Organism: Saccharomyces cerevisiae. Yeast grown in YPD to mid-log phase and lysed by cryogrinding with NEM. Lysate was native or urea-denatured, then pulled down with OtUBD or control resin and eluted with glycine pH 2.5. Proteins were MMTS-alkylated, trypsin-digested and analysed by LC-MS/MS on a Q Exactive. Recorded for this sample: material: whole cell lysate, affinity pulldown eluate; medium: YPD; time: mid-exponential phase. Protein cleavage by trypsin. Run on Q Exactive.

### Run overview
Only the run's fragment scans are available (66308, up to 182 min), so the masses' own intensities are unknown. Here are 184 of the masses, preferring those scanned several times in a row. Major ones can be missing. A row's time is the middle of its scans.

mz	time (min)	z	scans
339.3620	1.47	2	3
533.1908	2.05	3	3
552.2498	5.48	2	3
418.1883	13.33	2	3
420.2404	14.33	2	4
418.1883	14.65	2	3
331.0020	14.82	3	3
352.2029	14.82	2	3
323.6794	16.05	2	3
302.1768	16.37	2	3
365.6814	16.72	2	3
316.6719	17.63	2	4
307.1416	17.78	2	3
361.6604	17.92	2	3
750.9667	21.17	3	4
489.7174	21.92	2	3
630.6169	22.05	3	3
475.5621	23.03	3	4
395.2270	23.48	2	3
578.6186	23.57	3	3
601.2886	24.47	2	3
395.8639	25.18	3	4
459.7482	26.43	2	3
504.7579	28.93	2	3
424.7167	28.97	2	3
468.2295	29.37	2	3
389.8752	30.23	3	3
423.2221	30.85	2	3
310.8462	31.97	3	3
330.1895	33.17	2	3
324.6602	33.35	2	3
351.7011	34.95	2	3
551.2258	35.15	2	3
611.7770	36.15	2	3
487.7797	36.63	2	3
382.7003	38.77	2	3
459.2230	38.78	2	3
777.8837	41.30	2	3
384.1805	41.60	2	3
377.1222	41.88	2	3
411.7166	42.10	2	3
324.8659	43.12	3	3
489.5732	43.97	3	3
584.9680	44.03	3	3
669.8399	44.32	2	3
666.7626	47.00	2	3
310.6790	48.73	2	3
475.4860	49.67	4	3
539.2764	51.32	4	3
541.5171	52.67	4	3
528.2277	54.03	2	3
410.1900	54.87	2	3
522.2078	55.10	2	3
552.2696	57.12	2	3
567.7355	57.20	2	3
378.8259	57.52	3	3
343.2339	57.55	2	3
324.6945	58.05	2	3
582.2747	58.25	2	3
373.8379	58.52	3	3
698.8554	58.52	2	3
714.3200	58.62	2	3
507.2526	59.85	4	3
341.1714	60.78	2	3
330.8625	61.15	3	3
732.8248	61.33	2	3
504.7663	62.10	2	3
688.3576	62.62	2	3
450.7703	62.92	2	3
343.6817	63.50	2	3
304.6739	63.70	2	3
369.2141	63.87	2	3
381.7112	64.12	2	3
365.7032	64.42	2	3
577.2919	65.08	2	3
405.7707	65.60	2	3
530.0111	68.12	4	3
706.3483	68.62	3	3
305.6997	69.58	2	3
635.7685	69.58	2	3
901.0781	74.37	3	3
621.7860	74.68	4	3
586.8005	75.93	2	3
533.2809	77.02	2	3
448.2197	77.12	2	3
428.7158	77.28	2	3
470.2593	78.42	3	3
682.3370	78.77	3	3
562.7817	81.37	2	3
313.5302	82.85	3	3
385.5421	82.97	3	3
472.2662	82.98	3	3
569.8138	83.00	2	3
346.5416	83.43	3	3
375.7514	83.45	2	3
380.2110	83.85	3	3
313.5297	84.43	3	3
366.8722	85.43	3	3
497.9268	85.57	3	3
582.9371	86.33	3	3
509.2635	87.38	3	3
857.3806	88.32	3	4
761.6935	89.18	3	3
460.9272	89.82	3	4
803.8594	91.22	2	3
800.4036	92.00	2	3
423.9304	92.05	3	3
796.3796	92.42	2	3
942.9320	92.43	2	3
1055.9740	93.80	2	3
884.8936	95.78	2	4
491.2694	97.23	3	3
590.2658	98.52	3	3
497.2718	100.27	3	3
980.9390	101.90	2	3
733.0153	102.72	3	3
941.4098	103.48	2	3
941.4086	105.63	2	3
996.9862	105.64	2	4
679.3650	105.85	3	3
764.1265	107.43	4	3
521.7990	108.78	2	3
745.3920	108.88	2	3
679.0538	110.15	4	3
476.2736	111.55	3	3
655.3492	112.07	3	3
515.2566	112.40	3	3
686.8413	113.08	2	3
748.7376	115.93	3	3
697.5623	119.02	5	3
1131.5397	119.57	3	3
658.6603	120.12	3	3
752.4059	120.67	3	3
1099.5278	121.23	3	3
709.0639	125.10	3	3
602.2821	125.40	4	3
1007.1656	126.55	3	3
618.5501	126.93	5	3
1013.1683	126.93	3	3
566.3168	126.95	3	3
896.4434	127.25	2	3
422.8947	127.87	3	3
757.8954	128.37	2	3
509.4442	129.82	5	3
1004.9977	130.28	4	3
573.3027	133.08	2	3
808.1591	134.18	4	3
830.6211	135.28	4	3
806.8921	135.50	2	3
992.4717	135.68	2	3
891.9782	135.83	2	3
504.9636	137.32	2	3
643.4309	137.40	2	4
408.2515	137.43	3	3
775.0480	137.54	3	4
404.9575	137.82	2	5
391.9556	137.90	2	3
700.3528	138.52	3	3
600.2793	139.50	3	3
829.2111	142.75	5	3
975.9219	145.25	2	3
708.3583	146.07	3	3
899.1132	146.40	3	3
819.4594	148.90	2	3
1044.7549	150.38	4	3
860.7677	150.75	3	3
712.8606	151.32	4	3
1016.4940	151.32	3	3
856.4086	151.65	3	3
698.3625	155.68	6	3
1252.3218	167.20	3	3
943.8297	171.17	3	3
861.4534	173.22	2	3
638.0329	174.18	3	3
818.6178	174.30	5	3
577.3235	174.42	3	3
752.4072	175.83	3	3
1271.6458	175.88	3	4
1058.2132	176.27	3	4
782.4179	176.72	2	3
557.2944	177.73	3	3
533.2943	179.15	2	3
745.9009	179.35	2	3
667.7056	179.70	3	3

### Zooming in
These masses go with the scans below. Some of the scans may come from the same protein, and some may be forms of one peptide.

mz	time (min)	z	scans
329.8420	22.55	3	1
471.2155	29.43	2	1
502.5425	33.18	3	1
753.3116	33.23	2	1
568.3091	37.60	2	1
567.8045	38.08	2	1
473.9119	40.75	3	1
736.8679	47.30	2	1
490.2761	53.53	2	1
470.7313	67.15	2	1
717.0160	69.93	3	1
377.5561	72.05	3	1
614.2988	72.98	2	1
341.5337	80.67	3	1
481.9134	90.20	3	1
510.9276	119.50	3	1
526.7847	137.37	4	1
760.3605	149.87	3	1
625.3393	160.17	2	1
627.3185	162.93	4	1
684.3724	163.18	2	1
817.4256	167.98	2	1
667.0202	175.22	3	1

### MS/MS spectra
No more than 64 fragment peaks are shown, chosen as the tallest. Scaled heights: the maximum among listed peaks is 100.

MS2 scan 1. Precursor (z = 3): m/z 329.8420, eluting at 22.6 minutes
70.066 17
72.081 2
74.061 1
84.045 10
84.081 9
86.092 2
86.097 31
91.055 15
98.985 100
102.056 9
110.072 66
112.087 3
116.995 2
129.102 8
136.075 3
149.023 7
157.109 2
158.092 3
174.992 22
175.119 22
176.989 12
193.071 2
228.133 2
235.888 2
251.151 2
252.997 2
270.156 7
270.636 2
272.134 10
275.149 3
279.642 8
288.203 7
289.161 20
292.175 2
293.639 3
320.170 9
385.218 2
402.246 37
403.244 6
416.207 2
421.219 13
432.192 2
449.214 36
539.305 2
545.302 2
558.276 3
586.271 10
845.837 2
Match: RYEHLNR, 99%
What each peak is: 175.12: y1 | 289.16: y2 | 402.25: y3 | 539.31: y4 | 270.16: y4^2 | 416.21: y6^2 | 320.17: b2 | 449.21: b3 | 586.27: b4 | 293.64: b4^2 | 157.11: y1-H2O | 158.09: y1-NH3 | 272.13: y2-NH3 | 385.22: y3-NH3 | 432.19: b3-NH3 | 292.18: a2 | 421.22: a3 | 558.28: a4 | 228.13: internal LN | 251.15: internal HL | 84.05: Imm-E-H2O | 86.10: Imm-L/I | 102.06: Imm-E | 110.07: Imm-H | 112.09: Imm-R-NH3 | 136.08: Imm-Y

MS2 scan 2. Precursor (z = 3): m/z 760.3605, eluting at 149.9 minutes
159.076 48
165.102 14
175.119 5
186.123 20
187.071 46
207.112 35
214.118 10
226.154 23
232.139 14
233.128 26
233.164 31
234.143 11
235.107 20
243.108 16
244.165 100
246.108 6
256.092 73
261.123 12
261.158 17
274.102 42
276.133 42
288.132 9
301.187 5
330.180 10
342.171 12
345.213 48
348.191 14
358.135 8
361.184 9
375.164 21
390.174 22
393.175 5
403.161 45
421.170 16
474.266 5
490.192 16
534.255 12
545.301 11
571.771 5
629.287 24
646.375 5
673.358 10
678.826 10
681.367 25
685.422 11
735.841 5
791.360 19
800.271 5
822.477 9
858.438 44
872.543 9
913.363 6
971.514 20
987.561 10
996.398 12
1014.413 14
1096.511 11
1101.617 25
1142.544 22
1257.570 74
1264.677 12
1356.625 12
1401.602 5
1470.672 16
Match: DASFLFQNVN[Deamidated]GNC[Methylthio]HNLITPK, 99%
What each peak is: 244.17: y2 | 345.21: y3 | 685.42: y6 | 822.48: y7 | 1142.54: y10 | 571.77: y10^2 | 1257.57: y11 | 629.29: y11^2 | 1356.63: y12 | 678.83: y12^2 | 1470.67: y13 | 735.84: y13^2 | 187.07: b2 | 274.10: b3 | 421.17: b4 | 534.26: b5 | 226.15: y2-H2O | 256.09: b3-H2O | 403.16: b4-H2O | 791.36: b7-H2O | 159.08: a2 | 246.11: a3 | 393.18: a4 | 186.12: internal NV-CO | 207.11: internal SF-CO | 214.12: internal NV | 233.16: internal FL-CO | 235.11: internal SF | 243.11: internal QN | 261.16: internal FL | 276.13: internal FQ | 330.18: internal SFL-H2O | 348.19: internal SFL | 390.17: internal FQN

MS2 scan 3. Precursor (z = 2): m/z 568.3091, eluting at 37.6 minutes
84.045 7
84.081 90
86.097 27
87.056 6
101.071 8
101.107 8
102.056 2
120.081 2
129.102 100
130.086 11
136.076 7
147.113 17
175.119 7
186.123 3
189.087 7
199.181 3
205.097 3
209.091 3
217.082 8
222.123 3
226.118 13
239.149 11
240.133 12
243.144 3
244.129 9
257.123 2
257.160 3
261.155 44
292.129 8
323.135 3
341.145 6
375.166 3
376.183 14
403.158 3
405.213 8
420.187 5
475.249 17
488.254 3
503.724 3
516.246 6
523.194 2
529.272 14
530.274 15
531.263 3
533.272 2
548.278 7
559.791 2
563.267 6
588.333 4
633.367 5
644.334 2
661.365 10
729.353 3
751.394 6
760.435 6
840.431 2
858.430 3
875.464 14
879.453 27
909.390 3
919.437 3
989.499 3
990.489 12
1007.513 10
Match: KQGAYIVDNK, 99%
What each peak is: 147.11: y1 | 261.16: y2 | 376.18: y3 | 475.25: y4 | 588.33: y5 | 751.39: y6 | 879.45: y8 | 1007.51: y9 | 257.16: b2 | 548.28: b5 | 661.37: b6 | 760.44: b7 | 875.46: b8 | 989.50: b9 | 129.10: y1-H2O | 130.09: y1-NH3 | 243.14: y2-H2O | 244.13: y2-NH3 | 990.49: y9-NH3 | 239.15: b2-H2O | 240.13: b2-NH3 | 530.27: b5-H2O | 644.33: b6-NH3 | 858.43: b8-NH3 | 101.11: a1 | 633.37: a6 | 559.79: precursor-NH3^2 | 257.12: internal QGA | 292.13: internal GAY | 405.21: internal GAYI | 420.19: internal QGAY | 84.05: Imm-Q-NH3 | 84.08: Imm-K-NH3 | 86.10: Imm-L/I | 87.06: Imm-N | 101.07: Imm-Q | 136.08: Imm-Y

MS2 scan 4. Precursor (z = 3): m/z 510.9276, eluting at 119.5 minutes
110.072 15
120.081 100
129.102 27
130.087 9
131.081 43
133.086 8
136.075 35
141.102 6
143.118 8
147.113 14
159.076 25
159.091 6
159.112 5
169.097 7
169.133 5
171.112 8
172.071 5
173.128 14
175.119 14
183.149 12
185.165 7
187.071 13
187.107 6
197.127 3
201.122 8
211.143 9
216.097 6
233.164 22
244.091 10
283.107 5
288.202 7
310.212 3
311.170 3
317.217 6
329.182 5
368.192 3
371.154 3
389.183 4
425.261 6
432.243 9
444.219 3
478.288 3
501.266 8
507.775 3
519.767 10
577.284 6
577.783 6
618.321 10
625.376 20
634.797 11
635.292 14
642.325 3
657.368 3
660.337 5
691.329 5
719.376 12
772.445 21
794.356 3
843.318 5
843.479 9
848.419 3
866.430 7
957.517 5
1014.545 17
Match: SKADVYFTWDGIK via the M+1 peak, 95%
What each peak is: 147.11: y1 | 317.22: y3 | 159.11: y3^2 | 432.24: y4 | 618.32: y5 | 719.38: y6 | 866.43: y7 | 501.27: b5 | 129.10: y1-H2O | 130.09: y1-NH3 | 848.42: y7-H2O | 120.08: Imm-F | 136.08: Imm-Y | 159.09: Imm-W

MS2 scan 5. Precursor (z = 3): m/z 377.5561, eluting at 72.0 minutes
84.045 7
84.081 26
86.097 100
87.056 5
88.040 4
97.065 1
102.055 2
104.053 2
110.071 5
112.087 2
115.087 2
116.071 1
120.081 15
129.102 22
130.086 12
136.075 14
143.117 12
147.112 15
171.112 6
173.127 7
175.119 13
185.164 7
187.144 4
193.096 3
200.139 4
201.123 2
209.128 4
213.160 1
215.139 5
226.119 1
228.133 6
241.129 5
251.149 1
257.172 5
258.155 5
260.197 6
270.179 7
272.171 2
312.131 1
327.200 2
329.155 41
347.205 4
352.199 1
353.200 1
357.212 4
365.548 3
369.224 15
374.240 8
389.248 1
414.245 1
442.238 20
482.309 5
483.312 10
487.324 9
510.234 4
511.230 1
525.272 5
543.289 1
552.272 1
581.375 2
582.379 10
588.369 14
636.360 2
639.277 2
Match: RGDLTTLNLK, 99%
What each peak is: 147.11: y1 | 260.20: y2 | 374.24: y3 | 487.32: y4 | 588.37: y5 | 329.16: b3 | 442.24: b4 | 543.29: b5 | 129.10: y1-H2O | 130.09: y1-NH3 | 357.21: y3-NH3 | 312.13: b3-NH3 | 525.27: b5-H2O | 414.25: a4 | 187.14: internal LT-CO | 200.14: internal LN-CO | 215.14: internal LT | 228.13: internal LN | 84.08: Imm-K-NH3 | 86.10: Imm-L/I | 87.06: Imm-N | 88.04: Imm-D | 112.09: Imm-R-NH3

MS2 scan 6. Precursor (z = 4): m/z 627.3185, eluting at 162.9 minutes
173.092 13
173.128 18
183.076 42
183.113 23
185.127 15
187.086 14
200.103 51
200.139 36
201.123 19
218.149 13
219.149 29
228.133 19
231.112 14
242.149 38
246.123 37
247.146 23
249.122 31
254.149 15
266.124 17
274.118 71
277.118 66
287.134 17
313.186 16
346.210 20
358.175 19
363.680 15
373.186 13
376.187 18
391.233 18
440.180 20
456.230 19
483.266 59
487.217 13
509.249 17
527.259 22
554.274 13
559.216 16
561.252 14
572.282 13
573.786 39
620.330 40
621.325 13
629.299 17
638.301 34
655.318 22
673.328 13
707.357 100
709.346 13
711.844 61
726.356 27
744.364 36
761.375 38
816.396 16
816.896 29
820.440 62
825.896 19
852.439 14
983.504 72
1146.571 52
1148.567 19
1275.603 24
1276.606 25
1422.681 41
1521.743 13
Match: AQSWVTAIQVFEYYISHHQAK, 99%
What each peak is: 218.15: y2 | 346.21: y3 | 483.27: y4 | 620.33: y5 | 707.36: y6 | 820.44: y7 | 983.50: y8 | 1146.57: y9 | 573.79: y9^2 | 1275.60: y10 | 638.30: y10^2 | 1422.68: y11 | 711.84: y11^2 | 1521.74: y12 | 761.38: y12^2 | 200.10: b2 | 287.13: b3 | 572.28: b5 | 673.33: b6 | 744.36: b7 | 200.14: y2-H2O | 201.12: y2-NH3 | 629.30: y10-H2O^2 | 816.40: y13-H2O^2 | 816.90: y13-NH3^2 | 183.08: b2-NH3 | 554.27: b5-H2O | 655.32: b6-H2O | 726.36: b7-H2O | 173.09: internal TA | 185.13: internal AI | 219.15: internal VF-CO | 228.13: internal QV | 242.15: internal IQ | 246.12: internal SW-CO | 247.15: internal VF | 249.12: internal FE-CO | 266.12: internal HQ | 274.12: internal SW | 277.12: internal FE | 313.19: internal AIQ | 358.18: internal VFE-H2O | 373.19: internal SWV | 376.19: internal VFE | 440.18: internal FEY | 1276.61: y10 M+1

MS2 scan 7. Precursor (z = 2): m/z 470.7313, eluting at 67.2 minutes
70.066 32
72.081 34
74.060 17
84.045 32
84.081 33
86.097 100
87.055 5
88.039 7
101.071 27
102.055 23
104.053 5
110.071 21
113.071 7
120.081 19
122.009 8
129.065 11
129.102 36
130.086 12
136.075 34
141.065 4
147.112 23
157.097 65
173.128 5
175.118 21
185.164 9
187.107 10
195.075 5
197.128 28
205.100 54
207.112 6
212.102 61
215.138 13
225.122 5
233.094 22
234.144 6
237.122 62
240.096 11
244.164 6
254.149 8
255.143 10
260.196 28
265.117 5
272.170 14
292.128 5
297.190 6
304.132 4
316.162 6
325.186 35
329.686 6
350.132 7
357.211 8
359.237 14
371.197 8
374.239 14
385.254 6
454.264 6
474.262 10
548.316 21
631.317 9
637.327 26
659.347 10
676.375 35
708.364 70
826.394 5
Match: TMAYDLAR, 99%
What each peak is: 175.12: y1 | 359.24: y3 | 474.26: y4 | 637.33: y5 | 708.36: y6 | 233.09: b2 | 304.13: b3 | 74.06: a1 | 205.10: a2 | 350.13: internal AYD | 86.10: Imm-L/I | 88.04: Imm-D | 104.05: Imm-M | 136.08: Imm-Y

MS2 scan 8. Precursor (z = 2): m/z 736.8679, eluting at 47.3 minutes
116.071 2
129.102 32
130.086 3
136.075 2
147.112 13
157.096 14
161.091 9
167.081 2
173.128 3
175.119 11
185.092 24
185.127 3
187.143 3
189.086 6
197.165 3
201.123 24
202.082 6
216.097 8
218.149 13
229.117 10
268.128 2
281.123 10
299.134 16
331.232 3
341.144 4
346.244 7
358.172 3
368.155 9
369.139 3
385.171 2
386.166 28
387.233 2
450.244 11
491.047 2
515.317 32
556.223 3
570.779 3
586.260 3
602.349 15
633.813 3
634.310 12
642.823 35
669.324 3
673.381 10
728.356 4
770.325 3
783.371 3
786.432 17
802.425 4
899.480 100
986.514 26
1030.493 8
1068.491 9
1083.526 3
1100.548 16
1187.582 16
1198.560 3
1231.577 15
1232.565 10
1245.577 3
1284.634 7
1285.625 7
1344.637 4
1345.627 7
Match: TSPSNSPEASPSLAK, 99%
What each peak is: 147.11: y1 | 218.15: y2 | 331.23: y3 | 515.32: y5 | 602.35: y6 | 673.38: y7 | 802.43: y8 | 899.48: y9 | 450.24: y9^2 | 986.51: y10 | 1100.55: y11 | 1187.58: y12 | 1284.63: y13 | 642.82: y13^2 | 189.09: b2 | 129.10: y1-H2O | 130.09: y1-NH3 | 201.12: y2-NH3 | 1083.53: y11-NH3 | 633.81: y13-H2O^2 | 634.31: y13-NH3^2 | 268.13: b3-H2O | 161.09: a2 | 728.36: precursor-NH3^2 | 157.10: internal SP-CO | 167.08: internal SP-H2O | 185.09: internal SP | 185.13: internal LA | 202.08: internal SN | 281.12: internal PSN-H2O | 299.13: internal PSN | 385.17: internal SPEA | 386.17: internal SPSN

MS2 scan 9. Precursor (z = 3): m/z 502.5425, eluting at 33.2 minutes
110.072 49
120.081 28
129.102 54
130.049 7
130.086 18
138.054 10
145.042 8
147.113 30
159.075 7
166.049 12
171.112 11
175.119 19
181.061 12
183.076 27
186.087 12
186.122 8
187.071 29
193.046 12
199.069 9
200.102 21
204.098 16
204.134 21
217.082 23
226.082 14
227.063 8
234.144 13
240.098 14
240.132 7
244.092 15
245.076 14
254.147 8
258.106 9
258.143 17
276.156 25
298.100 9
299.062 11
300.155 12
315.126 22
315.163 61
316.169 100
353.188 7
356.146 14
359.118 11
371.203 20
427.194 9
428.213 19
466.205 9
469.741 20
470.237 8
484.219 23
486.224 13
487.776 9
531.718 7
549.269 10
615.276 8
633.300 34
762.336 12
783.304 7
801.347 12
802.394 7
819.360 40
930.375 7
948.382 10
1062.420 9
Match: AQDENEGEFDHSK, 99%
What each peak is: 147.11: y1 | 234.14: y2 | 371.20: y3 | 486.22: y4 | 633.30: y5 | 762.34: y6 | 819.36: y7 | 531.72: y9^2 | 200.10: b2 | 315.13: b3 | 129.10: y1-H2O | 130.09: y1-NH3 | 353.19: y3-H2O | 801.35: y7-H2O | 183.08: b2-NH3 | 298.10: b3-NH3 | 359.12: internal DEN | 110.07: Imm-H | 120.08: Imm-F

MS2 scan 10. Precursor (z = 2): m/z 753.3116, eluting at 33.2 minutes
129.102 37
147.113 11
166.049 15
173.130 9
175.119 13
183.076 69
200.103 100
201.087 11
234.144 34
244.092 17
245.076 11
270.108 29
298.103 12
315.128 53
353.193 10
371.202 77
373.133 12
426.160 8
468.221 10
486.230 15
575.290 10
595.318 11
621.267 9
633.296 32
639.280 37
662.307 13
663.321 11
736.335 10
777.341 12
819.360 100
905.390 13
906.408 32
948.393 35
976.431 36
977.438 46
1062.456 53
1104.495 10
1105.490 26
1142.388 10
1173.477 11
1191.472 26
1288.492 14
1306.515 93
The same neutral mass as scan 9, in a different charge state and at about the same time. The peaks in common include scan 9's b2, b3, y1, y2, y3, y4, y5 and y7.
Match: AQDENEGEFDHSK, 99%
What each peak is: 147.11: y1 | 234.14: y2 | 371.20: y3 | 486.23: y4 | 633.30: y5 | 819.36: y7 | 948.39: y8 | 1062.46: y9 | 1306.52: y11 | 200.10: b2 | 315.13: b3 | 129.10: y1-H2O | 353.19: y3-H2O | 468.22: y4-H2O | 1173.48: y10-H2O | 1288.49: y11-H2O | 183.08: b2-NH3 | 298.10: b3-NH3 | 426.16: b4-H2O | 244.09: internal QD | 245.08: internal DE | 373.13: internal QDE

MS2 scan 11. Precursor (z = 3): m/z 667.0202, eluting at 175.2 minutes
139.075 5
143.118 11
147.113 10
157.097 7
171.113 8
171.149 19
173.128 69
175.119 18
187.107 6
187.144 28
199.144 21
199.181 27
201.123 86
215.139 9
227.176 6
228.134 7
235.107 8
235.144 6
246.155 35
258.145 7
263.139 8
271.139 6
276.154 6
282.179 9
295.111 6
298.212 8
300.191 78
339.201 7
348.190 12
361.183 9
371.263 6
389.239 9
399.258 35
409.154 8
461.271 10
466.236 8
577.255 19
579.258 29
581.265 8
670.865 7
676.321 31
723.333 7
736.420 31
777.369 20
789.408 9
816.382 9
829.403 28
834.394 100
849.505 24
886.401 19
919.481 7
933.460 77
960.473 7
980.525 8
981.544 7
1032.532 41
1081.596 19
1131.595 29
Match: VAFM[Oxidation]NPLQTMLSFLIEK via the M+1 peak, 99%
What each peak is: 147.11: y1 | 276.15: y2 | 389.24: y3 | 736.42: y6 | 849.51: y7 | 1081.60: y9 | 171.11: b2 | 579.26: b5 | 676.32: b6 | 258.15: y2-H2O | 143.12: a2

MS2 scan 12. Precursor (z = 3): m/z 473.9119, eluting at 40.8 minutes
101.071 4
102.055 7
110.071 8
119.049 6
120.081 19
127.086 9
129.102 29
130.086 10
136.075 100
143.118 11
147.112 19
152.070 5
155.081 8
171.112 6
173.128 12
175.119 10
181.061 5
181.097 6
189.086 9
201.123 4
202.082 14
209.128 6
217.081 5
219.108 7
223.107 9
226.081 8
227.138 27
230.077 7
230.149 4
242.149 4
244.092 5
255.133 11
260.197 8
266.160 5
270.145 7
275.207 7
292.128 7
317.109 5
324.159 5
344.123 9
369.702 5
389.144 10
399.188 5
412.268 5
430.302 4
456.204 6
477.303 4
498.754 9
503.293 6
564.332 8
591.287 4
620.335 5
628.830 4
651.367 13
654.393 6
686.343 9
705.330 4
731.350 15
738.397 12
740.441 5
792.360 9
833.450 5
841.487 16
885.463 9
Match: YSDNVTNTLHKK, 99%
What each peak is: 147.11: y1 | 275.21: y2 | 412.27: y3 | 740.44: y6 | 841.49: y7 | 628.83: y11^2 | 129.10: y1-H2O | 130.09: y1-NH3 | 223.11: a2 | 317.11: internal SDN | 110.07: Imm-H | 136.08: Imm-Y

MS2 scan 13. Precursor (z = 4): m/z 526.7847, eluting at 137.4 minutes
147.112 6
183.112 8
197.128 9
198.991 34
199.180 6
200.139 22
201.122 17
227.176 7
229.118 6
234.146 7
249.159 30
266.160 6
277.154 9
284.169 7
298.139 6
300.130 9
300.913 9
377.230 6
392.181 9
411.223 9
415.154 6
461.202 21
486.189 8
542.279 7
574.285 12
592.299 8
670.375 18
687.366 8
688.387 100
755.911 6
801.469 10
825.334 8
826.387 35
Match: YIDLSILADGNQIPLGHHK, 90%
What each peak is: 147.11: y1 | 284.17: y2 | 688.39: y6 | 801.47: y7 | 277.15: b2 | 392.18: b3 | 592.30: b5 | 266.16: y2-H2O | 574.29: b5-H2O | 687.37: b6-H2O | 249.16: a2 | 183.11: internal LS-H2O | 199.18: internal IL-CO | 201.12: internal LS | 227.18: internal IL | 229.12: internal ID | 300.13: internal GNQ | 415.15: internal DGNQ | 542.28: internal PLGHH

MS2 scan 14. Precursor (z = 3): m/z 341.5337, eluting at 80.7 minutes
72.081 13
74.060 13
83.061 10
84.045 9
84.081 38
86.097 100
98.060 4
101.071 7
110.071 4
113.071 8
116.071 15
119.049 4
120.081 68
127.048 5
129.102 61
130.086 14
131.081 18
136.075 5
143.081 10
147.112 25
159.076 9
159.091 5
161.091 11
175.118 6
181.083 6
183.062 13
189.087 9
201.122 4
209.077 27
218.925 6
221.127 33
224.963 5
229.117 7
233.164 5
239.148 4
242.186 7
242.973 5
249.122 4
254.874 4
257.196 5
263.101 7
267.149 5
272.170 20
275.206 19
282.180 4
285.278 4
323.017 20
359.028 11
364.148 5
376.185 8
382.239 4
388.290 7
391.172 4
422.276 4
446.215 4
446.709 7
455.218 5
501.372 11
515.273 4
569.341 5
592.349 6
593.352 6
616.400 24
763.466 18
Match: ASTFDLLKK, 99%
What each peak is: 147.11: y1 | 74.06: y1^2 | 275.21: y2 | 388.29: y3 | 501.37: y4 | 616.40: y5 | 763.47: y6 | 382.24: y6^2 | 159.08: b2 | 129.10: y1-H2O | 130.09: y1-NH3 | 257.20: y2-H2O | 131.08: a2 | 161.09: internal ST-CO | 189.09: internal ST | 201.12: internal DL-CO | 221.13: internal TF-CO | 229.12: internal DL | 242.19: internal LK | 249.12: internal TF | 263.10: internal FD | 364.15: internal TFD | 376.19: internal FDL | 84.08: Imm-K-NH3 | 86.10: Imm-L/I | 120.08: Imm-F

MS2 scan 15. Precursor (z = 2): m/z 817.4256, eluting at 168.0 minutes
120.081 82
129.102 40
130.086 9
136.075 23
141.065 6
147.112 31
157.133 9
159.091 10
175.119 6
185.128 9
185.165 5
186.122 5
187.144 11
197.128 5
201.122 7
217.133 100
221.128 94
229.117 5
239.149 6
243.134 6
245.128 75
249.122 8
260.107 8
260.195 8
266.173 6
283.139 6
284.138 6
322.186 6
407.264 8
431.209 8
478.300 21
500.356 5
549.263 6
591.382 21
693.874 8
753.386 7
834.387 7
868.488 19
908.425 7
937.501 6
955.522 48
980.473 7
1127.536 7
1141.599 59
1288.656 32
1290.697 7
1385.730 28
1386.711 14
Match: TFPFWSNYLAFLK, 99%
What each peak is: 147.11: y1 | 260.20: y2 | 407.26: y3 | 478.30: y4 | 591.38: y5 | 868.49: y7 | 955.52: y8 | 1141.60: y9 | 1288.66: y10 | 1385.73: y11 | 249.12: b2 | 129.10: y1-H2O | 130.09: y1-NH3 | 937.50: y8-H2O | 221.13: a2 | 157.13: internal LA-CO | 185.13: internal LA | 217.13: internal FP-CO | 245.13: internal FP | 431.21: internal PFW | 120.08: Imm-F | 136.08: Imm-Y | 159.09: Imm-W

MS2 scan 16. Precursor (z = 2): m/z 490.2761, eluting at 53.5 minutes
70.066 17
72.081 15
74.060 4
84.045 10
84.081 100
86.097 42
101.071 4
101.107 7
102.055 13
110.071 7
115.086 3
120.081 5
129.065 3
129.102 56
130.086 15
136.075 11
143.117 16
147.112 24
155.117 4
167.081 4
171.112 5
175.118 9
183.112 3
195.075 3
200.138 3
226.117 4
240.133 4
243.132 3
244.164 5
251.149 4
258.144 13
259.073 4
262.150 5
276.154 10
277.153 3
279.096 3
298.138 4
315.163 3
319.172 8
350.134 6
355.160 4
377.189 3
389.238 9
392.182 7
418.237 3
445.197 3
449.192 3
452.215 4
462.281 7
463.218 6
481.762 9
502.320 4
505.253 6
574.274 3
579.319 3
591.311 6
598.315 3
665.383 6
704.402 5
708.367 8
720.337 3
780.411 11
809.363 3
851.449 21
Match: KADYLLEK, 99%
What each peak is: 147.11: y1 | 276.15: y2 | 389.24: y3 | 502.32: y4 | 665.38: y5 | 780.41: y6 | 851.45: y7 | 200.14: b2 | 315.16: b3 | 591.31: b5 | 704.40: b6 | 129.10: y1-H2O | 130.09: y1-NH3 | 258.14: y2-H2O | 183.11: b2-NH3 | 298.14: b3-NH3 | 101.11: a1 | 481.76: precursor-NH3^2 | 350.13: internal ADY | 392.18: internal DYL | 463.22: internal ADYL | 84.05: Imm-E-H2O | 84.08: Imm-K-NH3 | 86.10: Imm-L/I | 102.06: Imm-E | 136.08: Imm-Y

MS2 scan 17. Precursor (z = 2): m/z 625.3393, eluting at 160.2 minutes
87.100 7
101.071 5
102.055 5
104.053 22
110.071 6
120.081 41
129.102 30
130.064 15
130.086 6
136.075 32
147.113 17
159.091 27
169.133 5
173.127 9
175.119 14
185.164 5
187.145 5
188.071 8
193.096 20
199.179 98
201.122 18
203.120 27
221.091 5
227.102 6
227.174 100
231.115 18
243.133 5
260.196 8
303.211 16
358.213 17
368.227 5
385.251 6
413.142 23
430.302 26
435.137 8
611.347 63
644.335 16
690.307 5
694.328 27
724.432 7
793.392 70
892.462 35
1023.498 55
Match: LLMVVC[Methylthio]DGLIK, 99%
What each peak is: 147.11: y1 | 260.20: y2 | 430.30: y4 | 694.33: y6 | 793.39: y7 | 892.46: y8 | 1023.50: y9 | 227.17: b2 | 358.21: b3 | 129.10: y1-H2O | 130.09: y1-NH3 | 199.18: a2 | 203.12: internal MV-CO | 231.12: internal MV | 435.14: internal C[Methylthio]DGL | 104.05: Imm-M

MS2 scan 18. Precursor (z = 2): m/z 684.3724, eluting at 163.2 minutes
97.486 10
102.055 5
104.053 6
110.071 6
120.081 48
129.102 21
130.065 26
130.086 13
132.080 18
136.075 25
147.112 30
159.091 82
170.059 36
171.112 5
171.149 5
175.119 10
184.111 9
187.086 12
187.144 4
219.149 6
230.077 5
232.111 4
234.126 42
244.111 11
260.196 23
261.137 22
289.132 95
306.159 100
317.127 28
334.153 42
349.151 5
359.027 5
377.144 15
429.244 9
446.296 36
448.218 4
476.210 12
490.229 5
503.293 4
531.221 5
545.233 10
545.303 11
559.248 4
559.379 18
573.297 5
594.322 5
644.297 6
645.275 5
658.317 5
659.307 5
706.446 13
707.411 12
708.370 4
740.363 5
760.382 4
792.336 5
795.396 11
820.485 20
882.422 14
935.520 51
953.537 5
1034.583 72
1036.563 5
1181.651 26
Match: WFVDNFISVLK, 99%
What each peak is: 147.11: y1 | 260.20: y2 | 446.30: y4 | 559.38: y5 | 706.45: y6 | 820.49: y7 | 935.52: y8 | 1034.58: y9 | 1181.65: y10 | 334.15: b2 | 129.10: y1-H2O | 130.09: y1-NH3 | 792.34: b6-NH3 | 306.16: a2 | 230.08: internal DN | 377.14: internal DNF | 476.21: internal FVDN | 490.23: internal DNFI | 120.08: Imm-F | 159.09: Imm-W

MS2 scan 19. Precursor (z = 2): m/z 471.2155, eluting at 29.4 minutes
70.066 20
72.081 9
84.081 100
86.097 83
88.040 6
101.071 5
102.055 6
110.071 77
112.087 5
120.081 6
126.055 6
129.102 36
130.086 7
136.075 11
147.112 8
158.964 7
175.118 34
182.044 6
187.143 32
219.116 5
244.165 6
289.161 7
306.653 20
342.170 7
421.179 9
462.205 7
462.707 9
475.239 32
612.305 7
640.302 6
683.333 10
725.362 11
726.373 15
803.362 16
Match: EEAHWNR, 99%
What each peak is: 175.12: y1 | 289.16: y2 | 475.24: y3 | 306.65: y4^2 | 683.33: y5 | 342.17: y5^2 | 102.06: a1 | 462.21: precursor-H2O^2 | 110.07: Imm-H | 112.09: Imm-R-NH3

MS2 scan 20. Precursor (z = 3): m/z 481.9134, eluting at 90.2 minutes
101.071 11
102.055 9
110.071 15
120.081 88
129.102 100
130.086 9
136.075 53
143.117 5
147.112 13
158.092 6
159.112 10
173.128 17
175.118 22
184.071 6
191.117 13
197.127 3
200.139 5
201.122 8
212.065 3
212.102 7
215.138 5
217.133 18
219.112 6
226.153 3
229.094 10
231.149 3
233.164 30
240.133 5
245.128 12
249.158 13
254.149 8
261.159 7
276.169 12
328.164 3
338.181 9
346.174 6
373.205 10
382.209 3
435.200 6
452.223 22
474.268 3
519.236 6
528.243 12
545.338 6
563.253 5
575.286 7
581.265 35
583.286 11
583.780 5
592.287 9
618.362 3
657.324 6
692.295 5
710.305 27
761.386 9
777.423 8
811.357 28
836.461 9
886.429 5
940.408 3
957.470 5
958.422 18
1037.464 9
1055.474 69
Match: LFKPFTEENYR, 99%
What each peak is: 175.12: y1 | 338.18: y2 | 452.22: y3 | 581.27: y4 | 710.31: y5 | 811.36: y6 | 958.42: y7 | 1055.47: y8 | 528.24: y8^2 | 592.29: y9^2 | 261.16: b2 | 158.09: y1-NH3 | 435.20: y3-NH3 | 563.25: y4-H2O | 692.30: y5-H2O | 940.41: y7-H2O | 1037.46: y8-H2O | 519.24: y8-H2O^2 | 583.29: y9-H2O^2 | 583.78: y9-NH3^2 | 233.16: a2 | 217.13: internal PF-CO | 226.15: internal KP | 245.13: internal PF | 276.17: internal FK | 328.16: internal PFT-H2O | 346.17: internal PFT | 474.27: internal KPFT | 102.06: Imm-E | 120.08: Imm-F | 136.08: Imm-Y

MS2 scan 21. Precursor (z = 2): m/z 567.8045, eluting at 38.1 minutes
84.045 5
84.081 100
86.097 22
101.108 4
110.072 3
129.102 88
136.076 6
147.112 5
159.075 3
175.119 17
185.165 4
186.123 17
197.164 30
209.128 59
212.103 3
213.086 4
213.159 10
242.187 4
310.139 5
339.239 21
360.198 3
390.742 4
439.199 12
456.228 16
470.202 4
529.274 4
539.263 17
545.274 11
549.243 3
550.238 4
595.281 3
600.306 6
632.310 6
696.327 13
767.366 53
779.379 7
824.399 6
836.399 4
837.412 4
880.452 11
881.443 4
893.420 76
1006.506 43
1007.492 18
Match: KLGGFSGQGQR, 99%
What each peak is: 175.12: y1 | 360.20: y3 | 545.27: y5 | 632.31: y6 | 779.38: y7 | 836.40: y8 | 893.42: y9 | 1006.51: y10 | 242.19: b2 | 101.11: a1 | 84.05: Imm-Q-NH3 | 84.08: Imm-K-NH3 | 86.10: Imm-L/I

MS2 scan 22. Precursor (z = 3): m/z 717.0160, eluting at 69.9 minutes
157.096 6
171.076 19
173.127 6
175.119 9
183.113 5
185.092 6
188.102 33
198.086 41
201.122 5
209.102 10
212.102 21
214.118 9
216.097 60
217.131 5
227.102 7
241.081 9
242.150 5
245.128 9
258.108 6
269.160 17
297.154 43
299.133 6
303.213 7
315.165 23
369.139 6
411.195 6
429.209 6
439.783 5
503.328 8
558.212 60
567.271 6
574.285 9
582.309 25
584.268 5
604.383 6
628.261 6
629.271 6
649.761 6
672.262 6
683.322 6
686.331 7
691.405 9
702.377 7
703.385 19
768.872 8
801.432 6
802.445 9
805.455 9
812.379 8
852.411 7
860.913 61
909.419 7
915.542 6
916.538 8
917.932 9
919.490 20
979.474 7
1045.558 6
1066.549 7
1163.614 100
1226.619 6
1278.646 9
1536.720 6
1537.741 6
Match: NTVNPSGSNDPFNNSTSLRK, 99%
What each peak is: 303.21: y2 | 503.33: y4 | 604.38: y5 | 691.41: y6 | 805.46: y7 | 919.49: y8 | 1066.55: y9 | 1163.61: y10 | 582.31: y10^2 | 1278.65: y11 | 1536.72: y14 | 768.87: y14^2 | 812.38: y15^2 | 860.91: y16^2 | 917.93: y17^2 | 216.10: b2 | 315.17: b3 | 429.21: b4 | 852.41: y16-NH3^2 | 909.42: y17-NH3^2 | 198.09: b2-H2O | 297.15: b3-H2O | 411.20: b4-H2O | 188.10: a2 | 157.10: internal PS-CO | 173.13: internal TV-CO | 183.11: internal TV-H2O | 185.09: internal PS | 201.12: internal TV | 212.10: internal NP | 214.12: internal VN | 217.13: internal PF-CO | 245.13: internal PF | 299.13: internal NPS | 558.21: internal PSGSND

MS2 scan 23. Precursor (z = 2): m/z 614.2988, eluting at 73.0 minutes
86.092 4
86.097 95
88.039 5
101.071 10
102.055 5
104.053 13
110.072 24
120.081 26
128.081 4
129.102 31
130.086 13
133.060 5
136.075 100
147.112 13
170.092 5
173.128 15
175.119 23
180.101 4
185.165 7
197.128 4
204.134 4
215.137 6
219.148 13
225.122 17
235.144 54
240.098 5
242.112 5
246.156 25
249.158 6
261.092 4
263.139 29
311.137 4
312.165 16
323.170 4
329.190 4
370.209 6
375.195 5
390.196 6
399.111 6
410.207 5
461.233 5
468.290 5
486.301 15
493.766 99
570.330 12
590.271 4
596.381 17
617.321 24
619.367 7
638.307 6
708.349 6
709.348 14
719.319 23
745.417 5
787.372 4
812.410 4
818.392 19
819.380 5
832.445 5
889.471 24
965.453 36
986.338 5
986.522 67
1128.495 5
Match: VYFVEEANEK, 99%
What each peak is: 147.11: y1 | 390.20: y3 | 461.23: y4 | 590.27: y5 | 719.32: y6 | 818.39: y7 | 965.45: y8 | 263.14: b2 | 410.21: b3 | 129.10: y1-H2O | 130.09: y1-NH3 | 235.14: a2 | 102.06: Imm-E | 120.08: Imm-F | 136.08: Imm-Y

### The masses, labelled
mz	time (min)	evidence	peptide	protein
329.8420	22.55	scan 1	RYEHLNR	UBR1
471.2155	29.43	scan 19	EEAHWNR	SHP1
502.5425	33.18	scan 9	AQDENEGEFDHSK	CHS3
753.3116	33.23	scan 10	AQDENEGEFDHSK	CHS3
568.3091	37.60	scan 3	KQGAYIVDNK	CHS3
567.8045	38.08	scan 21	KLGGFSGQGQR	SHP1
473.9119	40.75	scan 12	YSDNVTNTLHKK	CHS3
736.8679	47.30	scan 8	TSPSNSPEASPSLAK	UBR1
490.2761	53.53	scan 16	KADYLLEK	UBR1
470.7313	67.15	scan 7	TMAYDLAR	LOS1
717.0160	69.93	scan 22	NTVNPSGSNDPFNNSTSLRK	EXO84
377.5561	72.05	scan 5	RGDLTTLNLK	UBR1
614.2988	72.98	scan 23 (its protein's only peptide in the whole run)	VYFVEEANEK	YAF9 (rests on one peptide)
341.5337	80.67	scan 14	ASTFDLLKK	CHS3
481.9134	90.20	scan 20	LFKPFTEENYR	UBR1
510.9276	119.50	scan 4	SKADVYFTWDGIK via the M+1 peak	CHS3
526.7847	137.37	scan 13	YIDLSILADGNQIPLGHHK	UBR1
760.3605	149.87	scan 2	DASFLFQNVN[Deamidated]GNC[Methylthio]HNLITPK	CHS3
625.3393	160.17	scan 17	LLMVVC[Methylthio]DGLIK	CHS3
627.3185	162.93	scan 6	AQSWVTAIQVFEYYISHHQAK	CHS3
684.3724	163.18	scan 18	WFVDNFISVLK	LOS1
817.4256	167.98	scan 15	TFPFWSNYLAFLK	LOS1
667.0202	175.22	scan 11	VAFM[Oxidation]NPLQTMLSFLIEK via the M+1 peak	UBR1

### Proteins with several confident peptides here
- Scans 1, 5, 8, 11, 13, 16 and 20: 7 peptides of E3 ubiquitin-protein ligase UBR1 (UBR1, P19812). These scans cover residues 291-305, 455-473, 756-772, 1117-1124, 1361-1371 and 1773-1789 of its 1950 residues.
- Scans 2, 3, 4, 6, 9, 10, 12, 14 and 17: 8 peptides of Chitin synthase 3 (CHS3, P29465). These scans cover residues 282-301, 358-370, 483-492, 536-544, 686-696, 871-891, 935-946 and 1127-1139 of its 1165 residues.
- Scans 7, 15 and 18: 3 peptides of Exportin-T (LOS1, P33418). These scans cover residues 388-400, 1024-1031 and 1087-1097 of its 1100 residues.
- Scans 19 and 21: 2 peptides of UBX domain-containing protein 1 (SHP1, P34223). These scans cover residues 53-59 and 302-312 of its 423 residues.